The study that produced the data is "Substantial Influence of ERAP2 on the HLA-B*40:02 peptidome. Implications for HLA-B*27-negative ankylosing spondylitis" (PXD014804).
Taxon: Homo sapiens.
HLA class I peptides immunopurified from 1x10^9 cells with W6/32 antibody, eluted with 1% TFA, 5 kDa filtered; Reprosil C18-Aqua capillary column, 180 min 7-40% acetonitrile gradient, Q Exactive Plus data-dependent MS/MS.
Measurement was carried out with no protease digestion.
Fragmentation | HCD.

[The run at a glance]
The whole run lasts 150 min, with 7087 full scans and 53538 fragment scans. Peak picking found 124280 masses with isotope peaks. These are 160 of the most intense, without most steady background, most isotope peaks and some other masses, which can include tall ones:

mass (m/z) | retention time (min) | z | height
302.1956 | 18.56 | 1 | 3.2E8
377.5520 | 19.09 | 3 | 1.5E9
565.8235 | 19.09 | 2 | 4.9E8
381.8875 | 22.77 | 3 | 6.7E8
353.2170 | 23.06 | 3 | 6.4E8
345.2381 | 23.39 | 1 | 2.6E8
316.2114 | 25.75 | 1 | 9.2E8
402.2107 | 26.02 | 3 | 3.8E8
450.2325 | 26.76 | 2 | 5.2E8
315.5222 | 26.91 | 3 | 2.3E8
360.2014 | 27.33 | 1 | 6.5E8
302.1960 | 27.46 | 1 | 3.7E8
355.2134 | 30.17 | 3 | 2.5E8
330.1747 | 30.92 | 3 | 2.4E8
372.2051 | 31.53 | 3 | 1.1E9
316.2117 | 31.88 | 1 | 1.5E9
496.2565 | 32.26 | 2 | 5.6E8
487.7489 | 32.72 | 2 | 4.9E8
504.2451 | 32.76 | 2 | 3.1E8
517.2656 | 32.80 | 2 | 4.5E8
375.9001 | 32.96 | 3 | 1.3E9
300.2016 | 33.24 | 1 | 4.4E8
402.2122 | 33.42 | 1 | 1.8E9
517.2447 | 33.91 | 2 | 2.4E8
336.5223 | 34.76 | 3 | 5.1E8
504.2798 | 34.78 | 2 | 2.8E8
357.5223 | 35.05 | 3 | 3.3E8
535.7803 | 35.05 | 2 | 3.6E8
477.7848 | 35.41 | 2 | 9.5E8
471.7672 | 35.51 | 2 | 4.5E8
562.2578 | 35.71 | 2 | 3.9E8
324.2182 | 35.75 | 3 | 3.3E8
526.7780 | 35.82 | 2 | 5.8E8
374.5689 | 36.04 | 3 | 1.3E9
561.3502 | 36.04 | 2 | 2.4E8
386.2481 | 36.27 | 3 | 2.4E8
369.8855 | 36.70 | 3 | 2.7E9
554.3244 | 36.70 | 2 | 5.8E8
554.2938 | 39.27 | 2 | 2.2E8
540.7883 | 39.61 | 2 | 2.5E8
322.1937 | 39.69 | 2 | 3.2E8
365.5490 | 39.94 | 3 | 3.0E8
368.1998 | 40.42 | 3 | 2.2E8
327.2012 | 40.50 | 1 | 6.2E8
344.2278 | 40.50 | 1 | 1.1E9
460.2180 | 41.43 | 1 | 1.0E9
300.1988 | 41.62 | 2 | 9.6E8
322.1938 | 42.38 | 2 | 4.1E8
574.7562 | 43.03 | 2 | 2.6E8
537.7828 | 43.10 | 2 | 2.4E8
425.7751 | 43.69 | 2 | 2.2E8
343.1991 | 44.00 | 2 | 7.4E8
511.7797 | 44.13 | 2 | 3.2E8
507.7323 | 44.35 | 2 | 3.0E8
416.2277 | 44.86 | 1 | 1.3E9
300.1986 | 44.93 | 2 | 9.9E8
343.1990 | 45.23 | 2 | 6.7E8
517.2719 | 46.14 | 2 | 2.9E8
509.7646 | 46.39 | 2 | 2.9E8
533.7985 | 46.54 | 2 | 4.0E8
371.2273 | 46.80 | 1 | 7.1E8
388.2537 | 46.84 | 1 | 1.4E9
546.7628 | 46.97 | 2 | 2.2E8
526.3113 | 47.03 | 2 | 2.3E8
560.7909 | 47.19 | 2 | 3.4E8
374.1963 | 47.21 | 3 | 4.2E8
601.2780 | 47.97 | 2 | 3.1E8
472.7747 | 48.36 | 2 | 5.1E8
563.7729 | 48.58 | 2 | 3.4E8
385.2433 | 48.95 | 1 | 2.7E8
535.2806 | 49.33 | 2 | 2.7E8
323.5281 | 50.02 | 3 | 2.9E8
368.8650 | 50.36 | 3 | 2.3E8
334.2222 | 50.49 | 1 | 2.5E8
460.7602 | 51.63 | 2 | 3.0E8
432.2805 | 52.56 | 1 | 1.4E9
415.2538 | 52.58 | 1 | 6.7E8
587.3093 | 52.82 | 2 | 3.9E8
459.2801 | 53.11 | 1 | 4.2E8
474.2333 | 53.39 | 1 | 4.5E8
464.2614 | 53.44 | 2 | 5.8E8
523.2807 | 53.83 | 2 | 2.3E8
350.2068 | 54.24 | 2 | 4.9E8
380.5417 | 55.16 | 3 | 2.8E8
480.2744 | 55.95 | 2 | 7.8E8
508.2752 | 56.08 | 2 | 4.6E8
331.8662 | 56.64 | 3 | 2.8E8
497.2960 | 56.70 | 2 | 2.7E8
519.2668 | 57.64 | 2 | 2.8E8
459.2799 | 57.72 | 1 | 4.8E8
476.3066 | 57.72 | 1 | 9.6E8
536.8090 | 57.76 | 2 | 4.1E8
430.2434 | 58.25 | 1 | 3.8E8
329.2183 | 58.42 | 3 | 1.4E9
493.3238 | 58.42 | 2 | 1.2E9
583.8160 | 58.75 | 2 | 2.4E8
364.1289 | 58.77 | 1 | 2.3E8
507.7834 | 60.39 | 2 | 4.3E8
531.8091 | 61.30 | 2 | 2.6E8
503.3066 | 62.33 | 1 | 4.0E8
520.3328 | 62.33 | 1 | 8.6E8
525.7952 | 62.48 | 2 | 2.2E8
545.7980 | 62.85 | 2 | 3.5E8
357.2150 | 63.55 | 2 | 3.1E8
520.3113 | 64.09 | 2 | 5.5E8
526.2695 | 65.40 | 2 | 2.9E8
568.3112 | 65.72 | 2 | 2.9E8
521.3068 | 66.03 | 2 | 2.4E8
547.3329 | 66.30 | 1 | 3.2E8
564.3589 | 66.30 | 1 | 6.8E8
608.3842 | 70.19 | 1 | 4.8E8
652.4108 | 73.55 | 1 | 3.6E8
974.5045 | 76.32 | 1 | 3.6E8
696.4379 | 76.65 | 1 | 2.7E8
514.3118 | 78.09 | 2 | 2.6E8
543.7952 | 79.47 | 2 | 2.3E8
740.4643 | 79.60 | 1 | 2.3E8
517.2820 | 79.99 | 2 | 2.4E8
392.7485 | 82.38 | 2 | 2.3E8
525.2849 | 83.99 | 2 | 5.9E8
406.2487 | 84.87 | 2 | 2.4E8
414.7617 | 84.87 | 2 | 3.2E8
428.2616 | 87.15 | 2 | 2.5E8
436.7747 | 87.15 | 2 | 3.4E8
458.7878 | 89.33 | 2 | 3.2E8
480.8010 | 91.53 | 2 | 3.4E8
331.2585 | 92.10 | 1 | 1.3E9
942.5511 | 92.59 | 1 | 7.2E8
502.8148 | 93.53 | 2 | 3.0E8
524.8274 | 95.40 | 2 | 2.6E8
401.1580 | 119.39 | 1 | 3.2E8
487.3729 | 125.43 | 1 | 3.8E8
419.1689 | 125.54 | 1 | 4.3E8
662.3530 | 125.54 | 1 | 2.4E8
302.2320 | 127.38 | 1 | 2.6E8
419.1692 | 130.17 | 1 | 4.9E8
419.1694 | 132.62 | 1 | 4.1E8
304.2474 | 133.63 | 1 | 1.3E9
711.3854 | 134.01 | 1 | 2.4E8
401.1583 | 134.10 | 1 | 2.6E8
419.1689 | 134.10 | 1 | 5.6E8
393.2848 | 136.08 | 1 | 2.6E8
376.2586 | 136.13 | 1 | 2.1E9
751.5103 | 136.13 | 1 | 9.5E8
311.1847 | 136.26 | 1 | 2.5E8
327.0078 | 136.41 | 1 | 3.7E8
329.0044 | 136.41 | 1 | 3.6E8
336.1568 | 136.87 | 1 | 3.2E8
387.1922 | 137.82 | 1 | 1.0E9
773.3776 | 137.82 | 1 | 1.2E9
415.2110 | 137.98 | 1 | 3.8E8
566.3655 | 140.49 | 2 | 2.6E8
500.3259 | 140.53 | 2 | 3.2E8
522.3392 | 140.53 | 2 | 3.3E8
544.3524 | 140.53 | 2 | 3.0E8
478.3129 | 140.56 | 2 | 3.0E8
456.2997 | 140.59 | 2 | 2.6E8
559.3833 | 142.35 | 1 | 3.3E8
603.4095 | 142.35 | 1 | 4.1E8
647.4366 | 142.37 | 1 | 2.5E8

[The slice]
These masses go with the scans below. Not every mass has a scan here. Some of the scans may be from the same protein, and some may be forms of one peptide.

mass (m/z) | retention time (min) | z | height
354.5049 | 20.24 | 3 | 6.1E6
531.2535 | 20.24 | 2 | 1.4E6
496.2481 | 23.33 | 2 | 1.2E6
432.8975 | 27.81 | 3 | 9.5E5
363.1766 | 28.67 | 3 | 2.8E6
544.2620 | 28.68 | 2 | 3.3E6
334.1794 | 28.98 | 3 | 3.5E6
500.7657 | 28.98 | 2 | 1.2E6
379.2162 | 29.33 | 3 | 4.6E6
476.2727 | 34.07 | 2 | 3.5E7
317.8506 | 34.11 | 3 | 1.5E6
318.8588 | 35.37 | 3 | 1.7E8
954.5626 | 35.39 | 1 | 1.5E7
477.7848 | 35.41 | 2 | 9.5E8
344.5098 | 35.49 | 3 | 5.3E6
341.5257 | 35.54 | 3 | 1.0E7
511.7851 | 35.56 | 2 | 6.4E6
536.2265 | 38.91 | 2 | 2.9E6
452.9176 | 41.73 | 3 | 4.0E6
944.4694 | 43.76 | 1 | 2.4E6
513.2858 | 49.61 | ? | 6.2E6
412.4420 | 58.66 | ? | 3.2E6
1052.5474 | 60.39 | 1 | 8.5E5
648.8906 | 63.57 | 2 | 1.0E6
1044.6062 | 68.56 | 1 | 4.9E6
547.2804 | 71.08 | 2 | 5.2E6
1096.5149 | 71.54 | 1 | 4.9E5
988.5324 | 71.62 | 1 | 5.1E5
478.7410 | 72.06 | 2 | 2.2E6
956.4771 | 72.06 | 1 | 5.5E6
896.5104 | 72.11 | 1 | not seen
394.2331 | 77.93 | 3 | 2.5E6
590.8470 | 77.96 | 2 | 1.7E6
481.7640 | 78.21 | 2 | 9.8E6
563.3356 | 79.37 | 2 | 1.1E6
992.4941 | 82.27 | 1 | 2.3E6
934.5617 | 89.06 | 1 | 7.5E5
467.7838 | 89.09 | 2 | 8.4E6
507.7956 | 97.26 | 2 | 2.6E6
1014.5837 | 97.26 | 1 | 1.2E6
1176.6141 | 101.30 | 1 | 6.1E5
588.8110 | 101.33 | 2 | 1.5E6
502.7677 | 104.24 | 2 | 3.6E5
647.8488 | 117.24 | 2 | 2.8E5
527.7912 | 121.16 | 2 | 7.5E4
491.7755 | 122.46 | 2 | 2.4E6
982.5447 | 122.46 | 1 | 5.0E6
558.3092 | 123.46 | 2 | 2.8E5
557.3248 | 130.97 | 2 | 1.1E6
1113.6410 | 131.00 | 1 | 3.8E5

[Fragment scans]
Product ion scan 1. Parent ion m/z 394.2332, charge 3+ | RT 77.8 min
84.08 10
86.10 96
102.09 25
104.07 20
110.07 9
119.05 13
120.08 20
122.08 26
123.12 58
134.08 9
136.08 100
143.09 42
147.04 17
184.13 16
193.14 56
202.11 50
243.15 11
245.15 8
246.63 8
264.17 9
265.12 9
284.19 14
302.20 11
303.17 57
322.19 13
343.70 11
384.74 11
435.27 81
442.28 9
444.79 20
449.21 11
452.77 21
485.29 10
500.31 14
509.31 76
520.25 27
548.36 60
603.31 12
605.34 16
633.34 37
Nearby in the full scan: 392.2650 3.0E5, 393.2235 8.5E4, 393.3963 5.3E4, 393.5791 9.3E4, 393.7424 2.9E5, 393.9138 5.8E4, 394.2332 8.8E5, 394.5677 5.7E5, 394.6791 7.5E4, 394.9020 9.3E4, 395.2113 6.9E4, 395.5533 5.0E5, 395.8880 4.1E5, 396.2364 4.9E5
Suggested sequence: YERAIIFRL [confident, 99%]
Identified fragments:
86.10 imm(L/I)
120.08 imm(F)
136.08 imm(Y)
265.12 a2
435.27 y3
444.79 y7 2+
449.21 b3
500.31 y8-H2O 2+
509.31 y8 2+
520.25 b4
548.36 y4
605.34 a5
633.34 b5

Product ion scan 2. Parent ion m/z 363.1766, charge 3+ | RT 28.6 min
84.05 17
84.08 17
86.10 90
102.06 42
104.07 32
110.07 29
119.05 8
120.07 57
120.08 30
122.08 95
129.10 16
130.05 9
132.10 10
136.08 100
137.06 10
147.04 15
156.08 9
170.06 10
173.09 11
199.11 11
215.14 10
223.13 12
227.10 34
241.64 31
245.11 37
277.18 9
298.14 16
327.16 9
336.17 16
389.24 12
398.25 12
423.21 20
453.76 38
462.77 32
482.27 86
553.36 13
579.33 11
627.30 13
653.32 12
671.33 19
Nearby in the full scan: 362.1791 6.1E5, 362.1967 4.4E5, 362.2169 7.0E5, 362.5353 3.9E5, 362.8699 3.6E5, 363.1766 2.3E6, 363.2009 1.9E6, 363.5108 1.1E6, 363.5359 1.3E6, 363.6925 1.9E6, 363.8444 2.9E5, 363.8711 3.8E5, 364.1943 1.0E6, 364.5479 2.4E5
Suggested sequence: REHFTPEAT [probable, 90%]
Identified fragments:
84.05 imm(E-H2O)
102.06 y1-H2O
110.07 imm(H)
120.07 y1
120.08 imm(F)
173.09 y2-H2O
298.14 internal PEA
327.16 b5-H2O 2+
336.17 b5 2+
423.21 b3
653.32 b5-H2O
671.33 b5

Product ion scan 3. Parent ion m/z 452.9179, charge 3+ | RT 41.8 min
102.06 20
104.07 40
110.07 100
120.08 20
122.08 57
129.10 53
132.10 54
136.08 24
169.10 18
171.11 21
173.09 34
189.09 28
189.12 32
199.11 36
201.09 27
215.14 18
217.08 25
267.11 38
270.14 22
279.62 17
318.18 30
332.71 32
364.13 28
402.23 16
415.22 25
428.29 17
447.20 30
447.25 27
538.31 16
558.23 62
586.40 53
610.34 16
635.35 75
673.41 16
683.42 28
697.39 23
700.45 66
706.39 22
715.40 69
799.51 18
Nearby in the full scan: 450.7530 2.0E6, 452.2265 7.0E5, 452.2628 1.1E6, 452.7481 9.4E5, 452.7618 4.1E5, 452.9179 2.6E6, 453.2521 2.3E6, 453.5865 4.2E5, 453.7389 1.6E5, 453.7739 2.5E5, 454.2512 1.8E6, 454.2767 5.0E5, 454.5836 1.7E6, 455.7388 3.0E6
Suggested sequence: HEYQVNGKRIL [confident, 99%]
Identified fragments:
102.06 imm(E)
110.07 imm(H)
132.10 y1
136.08 imm(Y)
267.11 b2
279.62 b4 2+
447.25 parent-NH3 3+
558.23 b4
586.40 y5
610.34 y10 2+
683.42 y6-NH3
700.45 y6
799.51 y7

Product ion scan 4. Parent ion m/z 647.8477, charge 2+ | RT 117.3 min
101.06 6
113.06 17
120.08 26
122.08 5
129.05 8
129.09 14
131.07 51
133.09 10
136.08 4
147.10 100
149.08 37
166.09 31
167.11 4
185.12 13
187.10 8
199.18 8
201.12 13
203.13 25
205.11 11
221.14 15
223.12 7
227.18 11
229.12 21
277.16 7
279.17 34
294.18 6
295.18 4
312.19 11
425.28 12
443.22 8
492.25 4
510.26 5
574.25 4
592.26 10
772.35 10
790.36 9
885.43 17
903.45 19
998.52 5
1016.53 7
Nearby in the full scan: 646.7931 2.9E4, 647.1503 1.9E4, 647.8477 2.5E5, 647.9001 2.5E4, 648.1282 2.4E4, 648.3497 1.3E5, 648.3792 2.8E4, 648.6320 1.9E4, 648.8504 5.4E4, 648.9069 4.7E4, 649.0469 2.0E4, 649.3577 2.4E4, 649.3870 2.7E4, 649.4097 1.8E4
Suggested sequence: VEFSEPTIILF [confident, 99%]
Identified fragments:
120.08 imm(F)
166.09 y1
201.12 a2
229.12 b2
279.17 y2
294.18 internal PTI-H2O
312.19 internal PTI
425.28 internal PTII
574.25 b5-H2O
592.26 b5
772.35 b7-H2O
790.36 b7
885.43 b8-H2O
903.45 b8
998.52 b9-H2O
1016.53 b9

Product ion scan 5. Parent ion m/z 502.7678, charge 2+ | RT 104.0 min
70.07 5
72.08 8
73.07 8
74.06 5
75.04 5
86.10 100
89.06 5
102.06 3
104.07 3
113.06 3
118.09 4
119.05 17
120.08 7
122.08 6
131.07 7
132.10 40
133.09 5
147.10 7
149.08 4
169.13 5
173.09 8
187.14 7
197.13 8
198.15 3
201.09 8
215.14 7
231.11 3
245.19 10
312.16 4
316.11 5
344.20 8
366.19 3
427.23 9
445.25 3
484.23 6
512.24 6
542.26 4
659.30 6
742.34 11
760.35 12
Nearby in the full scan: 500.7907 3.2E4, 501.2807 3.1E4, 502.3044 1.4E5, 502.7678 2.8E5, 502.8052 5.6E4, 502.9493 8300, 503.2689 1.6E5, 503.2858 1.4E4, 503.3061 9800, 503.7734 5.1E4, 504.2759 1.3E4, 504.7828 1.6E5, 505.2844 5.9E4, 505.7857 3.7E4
Suggested sequence: AEDPVFTIL [confident, 99%]
Identified fragments:
70.07 imm(P)
72.08 imm(V)
74.06 imm(T)
86.10 imm(L/I)
102.06 imm(E)
120.08 imm(F)
132.10 y1
169.13 internal PV-CO
173.09 a2
187.14 internal TI-CO
197.13 internal PV
201.09 b2
215.14 internal TI
245.19 y2
312.16 internal DPV
316.11 b3
344.20 internal PVF
445.25 internal PVFT
512.24 b5
659.30 b6
742.34 b7-H2O
760.35 b7

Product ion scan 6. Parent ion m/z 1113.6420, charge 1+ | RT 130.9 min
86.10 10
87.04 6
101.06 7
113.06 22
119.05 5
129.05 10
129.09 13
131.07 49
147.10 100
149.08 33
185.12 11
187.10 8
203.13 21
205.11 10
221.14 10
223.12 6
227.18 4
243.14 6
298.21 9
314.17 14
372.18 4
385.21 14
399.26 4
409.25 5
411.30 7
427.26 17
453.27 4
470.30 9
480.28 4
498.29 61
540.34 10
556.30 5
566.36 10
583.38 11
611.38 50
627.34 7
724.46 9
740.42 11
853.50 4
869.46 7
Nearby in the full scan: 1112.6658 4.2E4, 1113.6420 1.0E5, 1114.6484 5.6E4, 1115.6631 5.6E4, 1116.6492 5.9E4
Suggested sequence: AELLAIIEEL [confident, 98%]
Identified fragments:
86.10 imm(L/I)
243.14 y2-H2O
298.21 internal LLA
314.17 b3
372.18 y3-H2O
399.26 a4
411.30 internal LLAI
427.26 b4
470.30 a5
480.28 b5-H2O
498.29 b5
583.38 a6
611.38 b6
724.46 b7
853.50 b8

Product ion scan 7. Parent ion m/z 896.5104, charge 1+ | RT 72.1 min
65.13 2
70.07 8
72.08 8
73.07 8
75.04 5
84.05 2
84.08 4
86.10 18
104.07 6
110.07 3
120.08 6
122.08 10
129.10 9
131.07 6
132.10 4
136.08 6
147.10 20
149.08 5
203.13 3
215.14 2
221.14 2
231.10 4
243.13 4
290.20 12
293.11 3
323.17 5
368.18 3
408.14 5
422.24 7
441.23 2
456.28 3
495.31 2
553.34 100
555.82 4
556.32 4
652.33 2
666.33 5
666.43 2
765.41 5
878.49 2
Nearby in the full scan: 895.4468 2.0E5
Suggested sequence: TEIPPGAVI [likely, 80%] / ETPLPNLL [unlikely, 10%] / ETLPINPL [unlikely, 10%]
Different peptides fit this precursor.
Identified fragments for the first candidate:
70.07 imm(P)
72.08 imm(V)
84.05 imm(E-H2O)
86.10 imm(L/I)
132.10 y1
215.14 internal EI-CO
231.10 b2
243.13 internal EI
323.17 internal PPGA
422.24 internal PPGAV
441.23 b4
456.28 y5
553.34 y6
765.41 b8
878.49 parent-H2O

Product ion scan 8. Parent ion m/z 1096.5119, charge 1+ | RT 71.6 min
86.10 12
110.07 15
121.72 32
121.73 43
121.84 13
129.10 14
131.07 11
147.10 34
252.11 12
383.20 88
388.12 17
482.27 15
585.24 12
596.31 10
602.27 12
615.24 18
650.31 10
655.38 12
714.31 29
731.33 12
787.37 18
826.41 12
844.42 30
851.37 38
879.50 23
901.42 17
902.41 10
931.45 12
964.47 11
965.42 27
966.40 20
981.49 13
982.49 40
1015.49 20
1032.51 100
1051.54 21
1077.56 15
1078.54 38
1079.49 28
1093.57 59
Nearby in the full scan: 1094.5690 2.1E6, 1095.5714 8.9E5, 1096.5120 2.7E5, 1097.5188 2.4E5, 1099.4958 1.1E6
Suggested sequence: (-17.03)-QEM(+15.99)LNVHNL [confident, 99%]
Identified fragments:
86.10 imm(L/I)
110.07 imm(H)
383.20 y3
388.12 b3
482.27 y4
596.31 y5
615.24 b5
714.31 b6
787.37 b7-CH4SO
851.37 b7
901.42 b8-CH4SO
965.42 b8
1032.51 parent-CH4SO
1079.49 parent-NH3

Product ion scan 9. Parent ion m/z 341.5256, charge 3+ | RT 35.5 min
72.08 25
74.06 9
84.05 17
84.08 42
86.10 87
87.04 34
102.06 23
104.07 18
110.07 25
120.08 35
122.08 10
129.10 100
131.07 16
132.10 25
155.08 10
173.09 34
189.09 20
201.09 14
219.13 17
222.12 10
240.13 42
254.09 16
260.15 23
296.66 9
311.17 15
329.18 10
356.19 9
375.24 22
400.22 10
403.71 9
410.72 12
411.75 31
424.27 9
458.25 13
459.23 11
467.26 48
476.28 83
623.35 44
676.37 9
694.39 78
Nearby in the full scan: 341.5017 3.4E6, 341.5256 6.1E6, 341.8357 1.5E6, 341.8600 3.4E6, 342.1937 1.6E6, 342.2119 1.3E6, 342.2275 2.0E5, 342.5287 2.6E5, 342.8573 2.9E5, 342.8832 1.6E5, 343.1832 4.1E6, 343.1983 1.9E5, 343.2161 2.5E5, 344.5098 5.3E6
Suggested sequence: AEKAFTRSI [confident, 99%]
Identified fragments:
74.06 imm(T)
84.05 imm(E-H2O)
84.08 imm(K-NH3)
86.10 imm(L/I)
102.06 imm(E)
120.08 imm(F)
132.10 y1
173.09 a2
201.09 b2
219.13 y2
311.17 b3-H2O
329.18 b3
375.24 y3
400.22 b4
411.75 y7 2+
467.26 y8-H2O 2+
476.28 y4
623.35 y5
676.37 y6-H2O
694.39 y6

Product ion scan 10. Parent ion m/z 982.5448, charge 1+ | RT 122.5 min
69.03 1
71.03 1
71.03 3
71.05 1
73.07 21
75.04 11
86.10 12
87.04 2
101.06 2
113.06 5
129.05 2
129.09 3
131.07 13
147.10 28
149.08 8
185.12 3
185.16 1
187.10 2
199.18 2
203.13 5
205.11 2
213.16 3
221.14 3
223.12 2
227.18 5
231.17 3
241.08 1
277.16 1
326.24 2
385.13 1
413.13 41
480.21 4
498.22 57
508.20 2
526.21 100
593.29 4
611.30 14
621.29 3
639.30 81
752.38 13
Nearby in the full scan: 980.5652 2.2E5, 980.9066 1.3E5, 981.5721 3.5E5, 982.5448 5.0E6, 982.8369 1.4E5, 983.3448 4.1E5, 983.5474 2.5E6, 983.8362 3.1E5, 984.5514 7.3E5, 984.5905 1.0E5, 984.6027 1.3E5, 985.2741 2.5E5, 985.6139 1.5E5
Suggested sequence: (-17.03)-QEGDIILVL [confident, 99%]
Identified fragments:
86.10 imm(L/I)
199.18 internal II-CO
213.16 y2-H2O
227.18 internal II
231.17 y2
241.08 b2
326.24 y3-H2O
385.13 a4
413.13 b4
498.22 a5
508.20 b5-H2O
526.21 b5
611.30 a6
621.29 b6-H2O
639.30 b6
752.38 b7

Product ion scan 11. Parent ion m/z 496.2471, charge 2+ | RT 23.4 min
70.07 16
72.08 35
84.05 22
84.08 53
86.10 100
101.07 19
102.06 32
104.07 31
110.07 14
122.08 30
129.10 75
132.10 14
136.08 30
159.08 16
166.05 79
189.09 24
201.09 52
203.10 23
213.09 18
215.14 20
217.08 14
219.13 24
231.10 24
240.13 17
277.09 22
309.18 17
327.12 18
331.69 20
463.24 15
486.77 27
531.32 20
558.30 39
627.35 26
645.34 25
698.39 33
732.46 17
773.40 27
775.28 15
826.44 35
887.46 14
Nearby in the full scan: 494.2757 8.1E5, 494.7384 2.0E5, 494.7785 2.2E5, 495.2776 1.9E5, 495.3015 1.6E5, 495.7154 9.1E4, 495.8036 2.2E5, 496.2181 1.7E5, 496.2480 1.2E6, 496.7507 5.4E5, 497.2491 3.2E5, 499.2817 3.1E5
Suggested sequence: LEREVAQM(+15.99) [probable, 90%]
Identified fragments:
72.08 imm(V)
84.05 imm(E-H2O)
86.10 imm(L/I)
101.07 imm(Q)
102.06 imm(E)
166.05 y1
215.14 a2
277.09 y2-NH3
627.35 b5
698.39 b6
826.44 b7

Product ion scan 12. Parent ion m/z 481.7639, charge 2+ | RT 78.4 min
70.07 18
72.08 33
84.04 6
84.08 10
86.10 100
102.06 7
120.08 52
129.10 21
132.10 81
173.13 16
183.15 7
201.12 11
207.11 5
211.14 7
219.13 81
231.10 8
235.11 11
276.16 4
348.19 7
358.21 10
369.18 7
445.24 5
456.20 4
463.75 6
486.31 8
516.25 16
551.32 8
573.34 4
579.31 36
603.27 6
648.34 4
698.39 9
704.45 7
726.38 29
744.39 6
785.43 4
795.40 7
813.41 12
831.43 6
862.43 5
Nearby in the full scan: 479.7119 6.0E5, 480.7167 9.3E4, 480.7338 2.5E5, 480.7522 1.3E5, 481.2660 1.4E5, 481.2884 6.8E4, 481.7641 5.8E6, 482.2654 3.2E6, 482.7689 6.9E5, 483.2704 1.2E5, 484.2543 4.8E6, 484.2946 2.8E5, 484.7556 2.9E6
Suggested sequence: EEKPIFSL [probable, 90%]
Identified fragments:
70.07 imm(P)
84.04 imm(E-H2O)
84.08 imm(K-NH3)
86.10 imm(L/I)
102.06 a1
120.08 imm(F)
132.10 y1
183.15 internal PI-CO
201.12 y2-H2O
207.11 internal FS-CO
211.14 internal PI
219.13 y2
231.10 a2
235.11 internal FS
348.19 y3-H2O
358.21 internal PIF
369.18 b3-H2O
445.24 internal PIFS
486.31 internal KPIF
579.31 b5-H2O
726.38 b6-H2O
744.39 b6
813.41 b7-H2O
831.43 b7

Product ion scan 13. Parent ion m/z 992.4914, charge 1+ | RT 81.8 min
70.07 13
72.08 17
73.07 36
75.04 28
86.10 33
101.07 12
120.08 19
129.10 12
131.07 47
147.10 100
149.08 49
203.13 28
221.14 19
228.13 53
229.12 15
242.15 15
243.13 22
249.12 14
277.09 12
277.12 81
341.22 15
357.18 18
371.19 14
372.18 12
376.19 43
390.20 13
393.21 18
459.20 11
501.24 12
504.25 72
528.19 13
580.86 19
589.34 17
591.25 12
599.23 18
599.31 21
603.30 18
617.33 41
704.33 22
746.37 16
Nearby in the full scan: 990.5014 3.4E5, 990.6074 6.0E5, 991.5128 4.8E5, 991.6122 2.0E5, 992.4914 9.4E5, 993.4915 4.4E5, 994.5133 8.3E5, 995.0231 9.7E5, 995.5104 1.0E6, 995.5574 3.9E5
Suggested sequence: FEVQIEEV [probable, 90%]
Identified fragments:
72.08 imm(V)
86.10 imm(L/I)
101.07 imm(Q)
120.08 imm(F)
229.12 y2-H2O
249.12 a2
277.12 b2
341.22 internal VQI
357.18 internal EVQ
371.19 internal QIE
372.18 internal IEE
376.19 b3
504.25 b4
599.31 b5-H2O
617.33 b5
746.37 b6

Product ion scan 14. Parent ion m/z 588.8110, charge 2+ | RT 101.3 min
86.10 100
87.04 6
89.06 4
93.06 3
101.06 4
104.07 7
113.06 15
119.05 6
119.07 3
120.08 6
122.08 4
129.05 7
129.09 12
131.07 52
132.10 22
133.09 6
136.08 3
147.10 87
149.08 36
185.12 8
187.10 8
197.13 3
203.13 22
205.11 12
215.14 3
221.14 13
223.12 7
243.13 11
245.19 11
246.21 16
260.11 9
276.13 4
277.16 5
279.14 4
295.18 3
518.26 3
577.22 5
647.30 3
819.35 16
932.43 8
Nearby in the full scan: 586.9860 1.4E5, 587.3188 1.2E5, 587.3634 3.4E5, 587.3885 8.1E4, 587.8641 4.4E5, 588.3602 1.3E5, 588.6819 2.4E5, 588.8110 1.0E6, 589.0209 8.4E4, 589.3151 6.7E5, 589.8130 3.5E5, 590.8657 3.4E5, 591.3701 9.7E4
Suggested sequence: LEFQEGDIIL [confident, 99%]
Identified fragments:
86.10 imm(L/I)
120.08 imm(F)
132.10 y1
215.14 a2
243.13 b2
245.19 y2
518.26 b4
647.30 b5
819.35 b7
932.43 b8

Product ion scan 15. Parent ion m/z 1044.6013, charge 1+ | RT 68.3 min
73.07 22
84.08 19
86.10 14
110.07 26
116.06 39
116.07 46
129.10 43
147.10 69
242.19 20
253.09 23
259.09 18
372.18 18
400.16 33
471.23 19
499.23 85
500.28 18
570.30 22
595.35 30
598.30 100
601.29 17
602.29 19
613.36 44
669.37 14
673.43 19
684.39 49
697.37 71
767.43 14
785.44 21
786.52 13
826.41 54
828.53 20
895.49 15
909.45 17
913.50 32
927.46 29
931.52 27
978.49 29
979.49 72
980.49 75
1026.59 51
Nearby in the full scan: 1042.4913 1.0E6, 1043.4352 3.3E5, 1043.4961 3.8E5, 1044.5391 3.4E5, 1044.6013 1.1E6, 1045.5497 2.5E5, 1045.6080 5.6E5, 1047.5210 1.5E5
Suggested sequence: EELKLATQL [probable, 90%]
Identified fragments:
84.08 imm(K-NH3)
86.10 imm(L/I)
259.09 b2
372.18 b3
595.35 b5-H2O
613.36 b5
673.43 y6
684.39 b6
767.43 b7-H2O
785.44 b7
786.52 y7
895.49 b8-H2O
913.50 b8
1026.59 parent-H2O

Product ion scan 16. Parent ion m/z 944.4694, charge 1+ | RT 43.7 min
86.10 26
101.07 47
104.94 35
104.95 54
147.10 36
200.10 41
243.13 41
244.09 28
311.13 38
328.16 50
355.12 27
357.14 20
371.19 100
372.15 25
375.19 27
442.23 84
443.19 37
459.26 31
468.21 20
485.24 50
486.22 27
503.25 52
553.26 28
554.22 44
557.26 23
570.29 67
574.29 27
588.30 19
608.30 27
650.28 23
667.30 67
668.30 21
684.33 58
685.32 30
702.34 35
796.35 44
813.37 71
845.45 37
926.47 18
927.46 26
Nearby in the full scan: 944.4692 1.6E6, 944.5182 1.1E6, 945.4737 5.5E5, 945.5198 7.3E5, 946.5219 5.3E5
Suggested sequence: LEQAQNEL [confident, 99%]
Identified fragments:
86.10 imm(L/I)
101.07 imm(Q)
200.10 internal QA
243.13 b2
244.09 internal NE
328.16 internal QAQ
371.19 b3
372.15 internal QNE
375.19 y3
442.23 b4
443.19 internal AQNE
485.24 y4-H2O
486.22 y4-NH3
503.25 y4
553.26 b5-NH3
557.26 y5-NH3
570.29 b5
574.29 y5
667.30 b6-NH3
684.33 b6
685.32 y6-NH3
702.34 y6
796.35 b7-NH3
813.37 b7
926.47 parent-H2O

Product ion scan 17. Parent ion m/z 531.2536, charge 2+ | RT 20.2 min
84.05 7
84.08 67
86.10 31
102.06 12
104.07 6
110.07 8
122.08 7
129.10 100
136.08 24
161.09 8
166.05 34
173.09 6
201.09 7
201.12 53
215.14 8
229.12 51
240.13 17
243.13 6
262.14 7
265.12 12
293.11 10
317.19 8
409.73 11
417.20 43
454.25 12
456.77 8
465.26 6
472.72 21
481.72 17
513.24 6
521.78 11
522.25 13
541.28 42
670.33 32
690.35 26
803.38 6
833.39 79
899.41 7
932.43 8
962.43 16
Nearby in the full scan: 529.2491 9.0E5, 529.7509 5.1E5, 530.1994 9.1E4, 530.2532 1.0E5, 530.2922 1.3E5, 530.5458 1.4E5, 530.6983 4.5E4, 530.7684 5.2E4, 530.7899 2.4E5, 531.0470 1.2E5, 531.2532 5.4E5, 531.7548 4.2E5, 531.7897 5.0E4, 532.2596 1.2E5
Suggested sequence: VEYESHRAA [confident, 99%]
Identified fragments:
84.05 imm(E-H2O)
102.06 imm(E)
110.07 imm(H)
136.08 imm(Y)
161.09 y2
201.12 a2
229.12 b2
262.14 y5-H2O 2+
265.12 internal EY-CO
293.11 internal EY
317.19 y3
417.20 y7 2+
454.25 y4
472.72 y8-H2O 2+
481.72 y8 2+
522.25 parent-H2O 2+
541.28 y5
670.33 y6
833.39 y7
962.43 y8

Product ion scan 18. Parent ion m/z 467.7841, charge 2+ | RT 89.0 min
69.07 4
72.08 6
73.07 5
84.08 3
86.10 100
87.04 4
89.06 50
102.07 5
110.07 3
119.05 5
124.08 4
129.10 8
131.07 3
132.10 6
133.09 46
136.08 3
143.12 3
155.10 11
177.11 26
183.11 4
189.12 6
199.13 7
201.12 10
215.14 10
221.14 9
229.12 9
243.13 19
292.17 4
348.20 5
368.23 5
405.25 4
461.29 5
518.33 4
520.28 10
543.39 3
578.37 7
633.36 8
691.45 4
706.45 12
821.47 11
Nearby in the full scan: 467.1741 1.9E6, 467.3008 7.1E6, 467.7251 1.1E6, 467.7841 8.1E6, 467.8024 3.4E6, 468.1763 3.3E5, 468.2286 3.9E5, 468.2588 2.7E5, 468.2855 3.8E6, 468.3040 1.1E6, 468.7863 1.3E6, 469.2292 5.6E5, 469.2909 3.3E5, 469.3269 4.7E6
Suggested sequence: IDYKILGL [confident, 99%]
Identified fragments:
84.08 imm(K-NH3)
86.10 imm(L/I)
132.10 y1
136.08 imm(Y)
189.12 y2
201.12 a2
229.12 b2
405.25 internal YKI
518.33 internal YKIL
520.28 b4
543.39 y5
633.36 b5
706.45 y6
821.47 y7

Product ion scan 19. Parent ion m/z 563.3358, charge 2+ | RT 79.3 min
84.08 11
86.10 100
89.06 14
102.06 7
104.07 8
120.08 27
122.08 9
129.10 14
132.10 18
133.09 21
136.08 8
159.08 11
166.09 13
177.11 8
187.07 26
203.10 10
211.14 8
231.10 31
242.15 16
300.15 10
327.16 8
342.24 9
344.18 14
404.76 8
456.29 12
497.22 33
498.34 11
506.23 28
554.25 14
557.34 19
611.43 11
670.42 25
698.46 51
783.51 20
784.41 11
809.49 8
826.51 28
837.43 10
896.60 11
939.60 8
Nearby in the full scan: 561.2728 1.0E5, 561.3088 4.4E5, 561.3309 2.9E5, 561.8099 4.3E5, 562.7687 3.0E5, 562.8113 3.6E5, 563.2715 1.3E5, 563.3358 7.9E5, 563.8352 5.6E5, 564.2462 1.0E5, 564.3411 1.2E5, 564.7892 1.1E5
Suggested sequence: GELQSLRPIL [confident, 99%]
Identified fragments:
86.10 imm(L/I)
102.06 imm(E)
132.10 y1
159.08 a2
187.07 b2
211.14 internal PI
242.15 internal LQ
300.15 b3
342.24 y3
404.76 y7-H2O 2+
498.34 y4
611.43 y5
698.46 y6
809.49 y7-NH3
826.51 y7
939.60 y8

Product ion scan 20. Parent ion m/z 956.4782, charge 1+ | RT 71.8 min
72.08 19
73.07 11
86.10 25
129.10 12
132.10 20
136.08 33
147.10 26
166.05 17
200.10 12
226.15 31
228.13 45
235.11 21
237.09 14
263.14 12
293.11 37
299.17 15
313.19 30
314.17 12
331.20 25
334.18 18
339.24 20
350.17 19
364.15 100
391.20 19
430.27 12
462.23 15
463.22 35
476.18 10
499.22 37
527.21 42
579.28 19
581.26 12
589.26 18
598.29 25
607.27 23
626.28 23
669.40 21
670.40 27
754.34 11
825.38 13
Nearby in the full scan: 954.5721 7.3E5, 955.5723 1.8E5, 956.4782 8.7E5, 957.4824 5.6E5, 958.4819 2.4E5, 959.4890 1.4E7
Suggested sequence: YEAYVQAL [probable, 90%]
Identified fragments:
72.08 imm(V)
86.10 imm(L/I)
132.10 y1
136.08 imm(Y)
293.11 b2
299.17 internal VQA
313.19 y3-H2O
331.20 y3
334.18 internal AYV
364.15 b3
391.20 internal YVQ
430.27 y4
462.23 internal AYVQ
463.22 internal EAYV
499.22 a4
527.21 b4
598.29 a5
626.28 b5
754.34 b6
825.38 b7

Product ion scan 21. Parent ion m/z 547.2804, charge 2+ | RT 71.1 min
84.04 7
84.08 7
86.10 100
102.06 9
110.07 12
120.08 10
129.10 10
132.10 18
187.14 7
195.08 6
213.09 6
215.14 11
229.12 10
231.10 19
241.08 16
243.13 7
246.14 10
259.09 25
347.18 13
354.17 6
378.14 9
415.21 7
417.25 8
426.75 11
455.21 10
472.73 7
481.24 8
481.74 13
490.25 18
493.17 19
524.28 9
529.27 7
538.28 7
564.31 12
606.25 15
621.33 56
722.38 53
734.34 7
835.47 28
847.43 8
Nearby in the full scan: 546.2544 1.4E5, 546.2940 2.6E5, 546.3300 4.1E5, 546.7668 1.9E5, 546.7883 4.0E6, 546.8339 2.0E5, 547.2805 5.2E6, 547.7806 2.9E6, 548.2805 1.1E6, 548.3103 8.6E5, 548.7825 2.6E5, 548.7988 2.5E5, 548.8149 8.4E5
Suggested sequence: EELTGFREL [confident, 99%]
Identified fragments:
84.04 imm(E-H2O)
86.10 imm(L/I)
102.06 a1
120.08 imm(F)
132.10 y1
187.14 internal LT-CO
215.14 internal LT
231.10 a2
241.08 b2-H2O
243.13 y2-H2O
259.09 b2
354.17 b3-H2O
417.25 y3
455.21 b4-H2O
472.73 b8-H2O 2+
481.74 b8 2+
538.28 parent-H2O 2+
564.31 y4
621.33 y5
722.38 y6
835.47 y7

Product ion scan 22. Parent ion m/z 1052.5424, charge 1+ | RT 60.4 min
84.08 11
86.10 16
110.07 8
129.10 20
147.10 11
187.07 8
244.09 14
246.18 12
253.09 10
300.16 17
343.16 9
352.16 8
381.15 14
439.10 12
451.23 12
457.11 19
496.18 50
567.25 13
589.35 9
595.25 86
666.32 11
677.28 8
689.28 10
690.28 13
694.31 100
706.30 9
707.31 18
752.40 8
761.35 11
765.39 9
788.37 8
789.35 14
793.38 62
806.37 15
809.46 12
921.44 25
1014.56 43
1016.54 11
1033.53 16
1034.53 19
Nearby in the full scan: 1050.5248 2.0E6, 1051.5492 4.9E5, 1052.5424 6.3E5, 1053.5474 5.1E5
Suggested sequence: NEHDVVVQL [confident, 99%]
Identified fragments:
86.10 imm(L/I)
110.07 imm(H)
244.09 b2
253.09 internal HD
352.16 internal HDV
381.15 b3
451.23 internal HDVV
496.18 b4
567.25 a5
595.25 b5
666.32 a6
677.28 b6-NH3
694.31 b6
765.39 a7
793.38 b7
809.46 y7
921.44 b8
1034.53 parent-H2O

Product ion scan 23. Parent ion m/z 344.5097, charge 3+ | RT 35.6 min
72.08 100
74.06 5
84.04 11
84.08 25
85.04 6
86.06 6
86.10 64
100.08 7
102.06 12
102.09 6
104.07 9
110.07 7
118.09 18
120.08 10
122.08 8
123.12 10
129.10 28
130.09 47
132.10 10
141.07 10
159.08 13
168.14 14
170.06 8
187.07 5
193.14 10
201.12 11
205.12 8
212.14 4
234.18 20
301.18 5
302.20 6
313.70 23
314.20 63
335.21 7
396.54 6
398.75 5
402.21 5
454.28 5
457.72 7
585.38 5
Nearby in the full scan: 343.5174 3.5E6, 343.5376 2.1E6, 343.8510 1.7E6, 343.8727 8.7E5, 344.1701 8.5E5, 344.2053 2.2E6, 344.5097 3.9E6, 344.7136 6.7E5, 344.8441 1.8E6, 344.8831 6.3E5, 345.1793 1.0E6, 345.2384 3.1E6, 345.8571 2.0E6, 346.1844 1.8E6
Suggested sequence: VESDFHAKV [confident, 99%]
Identified fragments:
72.08 imm(V)
84.04 imm(E-H2O)
84.08 imm(K-NH3)
100.08 y1-H2O
102.06 imm(E)
110.07 imm(H)
118.09 y1
120.08 imm(F)
201.12 a2
301.18 y5 2+
402.21 y7 2+
454.28 y4
457.72 b8 2+

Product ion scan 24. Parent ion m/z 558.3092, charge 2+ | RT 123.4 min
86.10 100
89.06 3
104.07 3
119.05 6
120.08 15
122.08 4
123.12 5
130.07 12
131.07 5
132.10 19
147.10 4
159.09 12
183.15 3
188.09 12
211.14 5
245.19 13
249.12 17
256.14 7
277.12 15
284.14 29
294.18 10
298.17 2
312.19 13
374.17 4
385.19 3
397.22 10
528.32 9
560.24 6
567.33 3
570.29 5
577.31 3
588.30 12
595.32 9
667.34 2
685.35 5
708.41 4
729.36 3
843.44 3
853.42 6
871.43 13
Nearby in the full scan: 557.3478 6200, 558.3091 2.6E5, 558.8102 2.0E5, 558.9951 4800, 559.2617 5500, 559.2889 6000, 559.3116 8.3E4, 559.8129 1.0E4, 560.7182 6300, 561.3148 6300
Suggested sequence: FEPLTPWIL [confident, 99%]
Identified fragments:
86.10 imm(L/I)
120.08 imm(F)
132.10 y1
159.09 imm(W)
183.15 internal PL-CO
211.14 internal PL
245.19 y2
249.12 a2
256.14 internal PW-CO
277.12 b2
284.14 internal PW
294.18 internal PLT-H2O
312.19 internal PLT
374.17 b3
385.19 internal TPW
397.22 internal PWI
528.32 y4
570.29 b5-H2O
588.30 b5
595.32 internal PLTPW
667.34 b6-H2O
685.35 b6
708.41 internal PLTPWI
843.44 a7
853.42 b7-H2O
871.43 b7

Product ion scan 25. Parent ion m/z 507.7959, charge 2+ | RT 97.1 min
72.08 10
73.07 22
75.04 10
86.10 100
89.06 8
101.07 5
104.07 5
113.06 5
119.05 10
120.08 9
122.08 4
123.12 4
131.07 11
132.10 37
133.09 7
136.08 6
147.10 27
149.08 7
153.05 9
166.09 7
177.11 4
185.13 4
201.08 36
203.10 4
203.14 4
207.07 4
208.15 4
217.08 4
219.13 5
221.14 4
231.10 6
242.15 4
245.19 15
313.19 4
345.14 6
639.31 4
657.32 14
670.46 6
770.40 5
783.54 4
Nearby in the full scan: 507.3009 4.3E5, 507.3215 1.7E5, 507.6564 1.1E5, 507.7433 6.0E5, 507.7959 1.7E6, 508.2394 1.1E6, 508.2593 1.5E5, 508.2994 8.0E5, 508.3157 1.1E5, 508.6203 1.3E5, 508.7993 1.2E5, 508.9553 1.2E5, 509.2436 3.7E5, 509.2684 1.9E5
Suggested sequence: SEQLQALLL [confident, 99%]
Identified fragments:
86.10 imm(L/I)
101.07 imm(Q)
132.10 y1
185.13 internal AL
217.08 b2
242.15 internal QL
245.19 y2
313.19 internal LQA
345.14 b3
639.31 b6-H2O
657.32 b6
770.40 b7

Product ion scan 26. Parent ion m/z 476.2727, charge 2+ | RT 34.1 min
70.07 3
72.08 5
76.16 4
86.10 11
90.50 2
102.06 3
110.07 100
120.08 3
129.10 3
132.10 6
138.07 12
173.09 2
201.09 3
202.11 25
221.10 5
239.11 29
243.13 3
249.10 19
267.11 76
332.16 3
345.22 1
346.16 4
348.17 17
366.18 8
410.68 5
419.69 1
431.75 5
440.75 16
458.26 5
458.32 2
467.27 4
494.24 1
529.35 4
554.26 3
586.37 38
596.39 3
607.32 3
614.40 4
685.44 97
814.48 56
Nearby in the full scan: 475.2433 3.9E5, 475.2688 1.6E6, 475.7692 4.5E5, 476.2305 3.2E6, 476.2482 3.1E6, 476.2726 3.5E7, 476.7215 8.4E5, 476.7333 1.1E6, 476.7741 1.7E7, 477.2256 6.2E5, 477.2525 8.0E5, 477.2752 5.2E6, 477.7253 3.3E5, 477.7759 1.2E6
Suggested sequence: HEVGALVRA [confident, 99%]
Identified fragments:
72.08 imm(V)
86.10 imm(L/I)
102.06 imm(E)
110.07 imm(H)
239.11 a2
249.10 b2-H2O
267.11 b2
345.22 y3
348.17 b3-H2O
366.18 b3
431.75 b8 2+
467.27 parent-H2O 2+
494.24 b5
529.35 y5
586.37 y6
607.32 b6
685.44 y7
814.48 y8

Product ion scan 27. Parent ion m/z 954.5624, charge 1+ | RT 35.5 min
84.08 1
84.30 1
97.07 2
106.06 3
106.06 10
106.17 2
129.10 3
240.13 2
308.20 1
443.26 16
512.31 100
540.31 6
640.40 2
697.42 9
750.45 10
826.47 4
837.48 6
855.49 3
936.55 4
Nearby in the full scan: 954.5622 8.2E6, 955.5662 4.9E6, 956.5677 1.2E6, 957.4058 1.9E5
Suggested sequence: KEGKPPISV [confident, 99%]
Identified fragments:
84.08 imm(K-NH3)
308.20 internal PPI
443.26 b4
512.31 y5
540.31 b5
640.40 y6
697.42 y7
750.45 b7
826.47 y8
837.48 b8
936.55 parent-H2O

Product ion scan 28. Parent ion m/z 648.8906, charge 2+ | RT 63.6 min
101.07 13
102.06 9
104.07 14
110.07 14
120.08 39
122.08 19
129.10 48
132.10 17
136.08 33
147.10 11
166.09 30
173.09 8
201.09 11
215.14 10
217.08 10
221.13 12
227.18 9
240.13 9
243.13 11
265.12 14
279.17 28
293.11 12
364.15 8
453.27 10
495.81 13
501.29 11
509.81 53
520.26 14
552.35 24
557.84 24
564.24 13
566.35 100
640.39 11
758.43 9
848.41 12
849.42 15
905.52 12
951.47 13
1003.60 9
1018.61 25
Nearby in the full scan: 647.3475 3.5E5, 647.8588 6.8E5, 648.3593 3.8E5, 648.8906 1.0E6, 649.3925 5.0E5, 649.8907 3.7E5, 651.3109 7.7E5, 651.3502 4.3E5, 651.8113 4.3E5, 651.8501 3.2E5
Suggested sequence: KEYRSKLILF [probable, 90%]
Identified fragments:
102.06 imm(E)
120.08 imm(F)
136.08 imm(Y)
166.09 y1
227.18 internal LI
240.13 b2-H2O
265.12 internal EY-CO
279.17 y2
293.11 internal EY
453.27 b7 2+
501.29 b8-NH3 2+
509.81 b8 2+
557.84 b9-NH3 2+
566.35 b9 2+
905.52 b7
1018.61 b8

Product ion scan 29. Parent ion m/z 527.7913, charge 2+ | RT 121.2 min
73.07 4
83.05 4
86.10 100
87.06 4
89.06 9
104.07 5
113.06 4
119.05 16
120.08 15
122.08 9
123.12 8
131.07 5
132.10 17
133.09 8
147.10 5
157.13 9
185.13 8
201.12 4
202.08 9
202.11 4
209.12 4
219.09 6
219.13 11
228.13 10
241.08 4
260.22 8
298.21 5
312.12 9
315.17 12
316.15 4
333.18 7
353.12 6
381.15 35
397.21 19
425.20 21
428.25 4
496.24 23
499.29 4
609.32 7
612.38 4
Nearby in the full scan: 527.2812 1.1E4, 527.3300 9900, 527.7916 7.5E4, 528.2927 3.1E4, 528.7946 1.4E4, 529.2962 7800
Suggested sequence: (-17.03)-QEAIALINSL [confident, 99%]
Identified fragments:
86.10 imm(L/I)
87.06 imm(N)
132.10 y1
157.13 internal AI-CO
185.13 internal AI
201.12 y2-H2O
202.08 internal NS
219.13 y2
228.13 internal IN
241.08 b2
298.21 internal IAL
312.12 b3
315.17 y3-H2O
333.18 y3
397.21 a4
425.20 b4
428.25 y4-H2O
496.24 b5
609.32 b6
612.38 y6-H2O

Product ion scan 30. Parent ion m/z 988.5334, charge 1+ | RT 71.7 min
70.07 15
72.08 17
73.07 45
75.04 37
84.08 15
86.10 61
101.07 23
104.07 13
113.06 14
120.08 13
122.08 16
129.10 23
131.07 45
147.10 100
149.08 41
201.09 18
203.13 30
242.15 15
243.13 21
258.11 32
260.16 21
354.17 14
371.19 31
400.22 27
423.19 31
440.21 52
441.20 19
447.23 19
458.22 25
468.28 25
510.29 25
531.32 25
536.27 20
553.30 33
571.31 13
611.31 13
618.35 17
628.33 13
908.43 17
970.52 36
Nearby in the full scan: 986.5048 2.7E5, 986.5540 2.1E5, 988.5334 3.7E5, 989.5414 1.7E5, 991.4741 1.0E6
Suggested sequence: QEISIGTQI [confident, 99%]
Identified fragments:
86.10 imm(L/I)
101.07 a1
242.15 y2-H2O
243.13 internal EI
258.11 b2
260.16 y2
371.19 b3
400.22 y4-H2O
440.21 b4-H2O
441.20 b4-NH3
458.22 b4
531.32 y5
553.30 b5-H2O
571.31 b5
611.31 b6-NH3
618.35 y6
628.33 b6
970.52 parent-H2O

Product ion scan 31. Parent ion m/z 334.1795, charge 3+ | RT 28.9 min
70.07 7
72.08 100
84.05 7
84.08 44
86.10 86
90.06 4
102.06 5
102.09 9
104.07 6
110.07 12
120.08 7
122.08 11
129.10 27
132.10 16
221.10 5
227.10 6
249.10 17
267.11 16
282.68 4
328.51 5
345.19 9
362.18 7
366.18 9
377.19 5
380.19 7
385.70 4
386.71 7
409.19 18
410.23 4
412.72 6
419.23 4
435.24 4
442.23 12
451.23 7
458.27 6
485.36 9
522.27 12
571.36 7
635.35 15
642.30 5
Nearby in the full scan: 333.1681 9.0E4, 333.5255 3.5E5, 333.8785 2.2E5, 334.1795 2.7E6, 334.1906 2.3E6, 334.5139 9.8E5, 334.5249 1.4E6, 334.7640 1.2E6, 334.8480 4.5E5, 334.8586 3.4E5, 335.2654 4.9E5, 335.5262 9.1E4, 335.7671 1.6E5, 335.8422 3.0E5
Suggested sequence: VEHLISRM(+15.99) [confident, 99%]
Identified fragments:
72.08 imm(V)
84.05 imm(E-H2O)
86.10 imm(L/I)
102.06 imm(E)
110.07 imm(H)
249.10 internal EH-H2O
267.11 internal EH
345.19 y3-CH4SO
362.18 internal EHL-H2O
366.18 b3
380.19 internal EHL
386.71 y6 2+
409.19 y3
442.23 y7-H2O 2+
458.27 y4-CH4SO
522.27 y4
571.36 y5-CH4SO
635.35 y5

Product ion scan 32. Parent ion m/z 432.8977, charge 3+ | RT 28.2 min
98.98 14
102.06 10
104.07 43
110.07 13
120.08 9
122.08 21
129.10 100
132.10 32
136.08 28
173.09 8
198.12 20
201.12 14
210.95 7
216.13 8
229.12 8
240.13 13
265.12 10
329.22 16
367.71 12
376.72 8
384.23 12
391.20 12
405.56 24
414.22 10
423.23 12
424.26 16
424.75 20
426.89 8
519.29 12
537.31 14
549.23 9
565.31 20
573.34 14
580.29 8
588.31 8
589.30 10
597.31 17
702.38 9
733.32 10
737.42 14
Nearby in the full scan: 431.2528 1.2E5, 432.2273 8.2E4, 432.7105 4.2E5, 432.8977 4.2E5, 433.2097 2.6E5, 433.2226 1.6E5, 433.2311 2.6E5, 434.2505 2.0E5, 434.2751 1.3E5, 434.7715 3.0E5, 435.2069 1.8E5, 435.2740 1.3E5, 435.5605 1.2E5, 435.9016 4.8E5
Suggested sequence: no confident match

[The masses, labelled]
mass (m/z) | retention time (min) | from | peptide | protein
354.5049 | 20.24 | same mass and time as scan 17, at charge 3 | VEYESHRAA | RBM47 (or a close relative)
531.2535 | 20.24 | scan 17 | VEYESHRAA | RBM47 (or a close relative)
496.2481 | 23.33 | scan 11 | LEREVAQM(+15.99) | C19orf25
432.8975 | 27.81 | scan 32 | unassigned | -
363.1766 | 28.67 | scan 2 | REHFTPEAT | PARP4
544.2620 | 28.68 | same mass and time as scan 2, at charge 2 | REHFTPEAT | PARP4
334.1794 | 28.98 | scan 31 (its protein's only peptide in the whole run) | VEHLISRM(+15.99) | FBXW11 (rests on one peptide)
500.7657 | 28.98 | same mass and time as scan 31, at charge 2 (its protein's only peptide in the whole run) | VEHLISRM(+15.99) | FBXW11 (rests on one peptide)
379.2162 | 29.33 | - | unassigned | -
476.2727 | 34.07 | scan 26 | HEVGALVRA | IMP4
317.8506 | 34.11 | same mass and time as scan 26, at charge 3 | HEVGALVRA | IMP4
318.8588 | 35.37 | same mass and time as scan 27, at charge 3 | KEGKPPISV | AP1M1
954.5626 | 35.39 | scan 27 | KEGKPPISV | AP1M1
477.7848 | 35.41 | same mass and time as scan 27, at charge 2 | KEGKPPISV | AP1M1
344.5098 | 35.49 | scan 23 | VESDFHAKV | TUT4
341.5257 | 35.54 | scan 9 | AEKAFTRSI | NCF2
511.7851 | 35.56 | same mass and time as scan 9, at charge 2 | AEKAFTRSI | NCF2
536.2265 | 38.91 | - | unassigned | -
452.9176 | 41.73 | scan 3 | HEYQVNGKRIL | SEPTIN9
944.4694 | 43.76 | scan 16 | LEQAQNEL | WTAP
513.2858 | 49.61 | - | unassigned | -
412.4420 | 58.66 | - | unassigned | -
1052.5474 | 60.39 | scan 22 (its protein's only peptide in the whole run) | NEHDVVVQL | RNF13 (rests on one peptide)
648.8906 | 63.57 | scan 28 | KEYRSKLILF | RPL13
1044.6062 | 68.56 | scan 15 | EELKLATQL | RPL13
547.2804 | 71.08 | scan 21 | EELTGFREL | MKI67
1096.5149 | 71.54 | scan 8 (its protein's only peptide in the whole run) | (-17.03)-QEM(+15.99)LNVHNL | ALG8 (rests on one peptide)
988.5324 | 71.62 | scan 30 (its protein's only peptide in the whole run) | QEISIGTQI | PANX1 (rests on one peptide)
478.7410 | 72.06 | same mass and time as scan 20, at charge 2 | YEAYVQAL | WTAP
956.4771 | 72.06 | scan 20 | YEAYVQAL | WTAP
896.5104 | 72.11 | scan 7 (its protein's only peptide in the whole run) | TEIPPGAVI (uncertain) | ZSCAN29, if the peptide is right (rests on one peptide)
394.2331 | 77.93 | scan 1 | YERAIIFRL | STOM
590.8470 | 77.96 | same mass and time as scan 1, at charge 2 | YERAIIFRL | STOM
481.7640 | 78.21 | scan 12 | EEKPIFSL | ATP5F1C
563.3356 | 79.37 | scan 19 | GELQSLRPIL | CRYBG1
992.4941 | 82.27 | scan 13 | FEVQIEEV | ILF2
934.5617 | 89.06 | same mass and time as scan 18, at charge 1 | IDYKILGL | NCF2
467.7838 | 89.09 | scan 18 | IDYKILGL | NCF2
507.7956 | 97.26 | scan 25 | SEQLQALLL | PARP4
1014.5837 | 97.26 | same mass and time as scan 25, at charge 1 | SEQLQALLL | PARP4
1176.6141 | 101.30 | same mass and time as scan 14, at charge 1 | LEFQEGDIIL | NCF2
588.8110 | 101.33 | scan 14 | LEFQEGDIIL | NCF2
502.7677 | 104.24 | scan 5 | AEDPVFTIL | C19orf25
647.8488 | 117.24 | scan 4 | VEFSEPTIILF | CRYBG1
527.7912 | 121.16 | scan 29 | (-17.03)-QEAIALINSL | GID8
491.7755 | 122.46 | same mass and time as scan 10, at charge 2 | (-17.03)-QEGDIILVL | NCF2
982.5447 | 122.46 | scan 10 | (-17.03)-QEGDIILVL | NCF2
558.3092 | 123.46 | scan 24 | FEPLTPWIL | ILF2
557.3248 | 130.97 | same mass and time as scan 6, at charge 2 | AELLAIIEEL | CDK2AP1
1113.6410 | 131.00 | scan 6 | AELLAIIEEL | CDK2AP1

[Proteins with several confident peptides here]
- Scans 2 and 25: 2 peptides of Protein mono-ADP-ribosyltransferase PARP4 (PARP4, Q9UKK3). These scans cover residues 230-238 and 242-250 of its 1724 residues.
- Scans 4 and 19: 2 peptides of Beta/gamma crystallin domain-containing protein 1 (CRYBG1, Q9Y4K1). These scans cover residues 1712-1721 and 1905-1915 of its 2131 residues.
- Scans 5 and 11: 2 peptides of UPF0449 protein C19orf25 (C19orf25, Q9UFG5). These scans cover residues 32-40 and 97-104 of its 118 residues.
- Scans 9, 10, 14 and 18: 4 peptides of Neutrophil cytosol factor 2 (NCF2, P19878). These scans cover residues 56-64, 107-114 and 476-487 of its 526 residues.
- Scans 13 and 24: 2 peptides of Interleukin enhancer-binding factor 2 (ILF2, Q12905). These scans cover residues 95-102 and 237-245 of its 390 residues.
- Scans 15 and 28: 2 peptides of Large ribosomal subunit protein eL13 (RPL13, P26373). These scans cover residues 118-127 and 142-150 of its 211 residues.
- Scans 16 and 20: 2 peptides of Pre-mRNA-splicing regulator WTAP (WTAP, Q15007). These scans cover residues 33-40 and 135-142 of its 396 residues.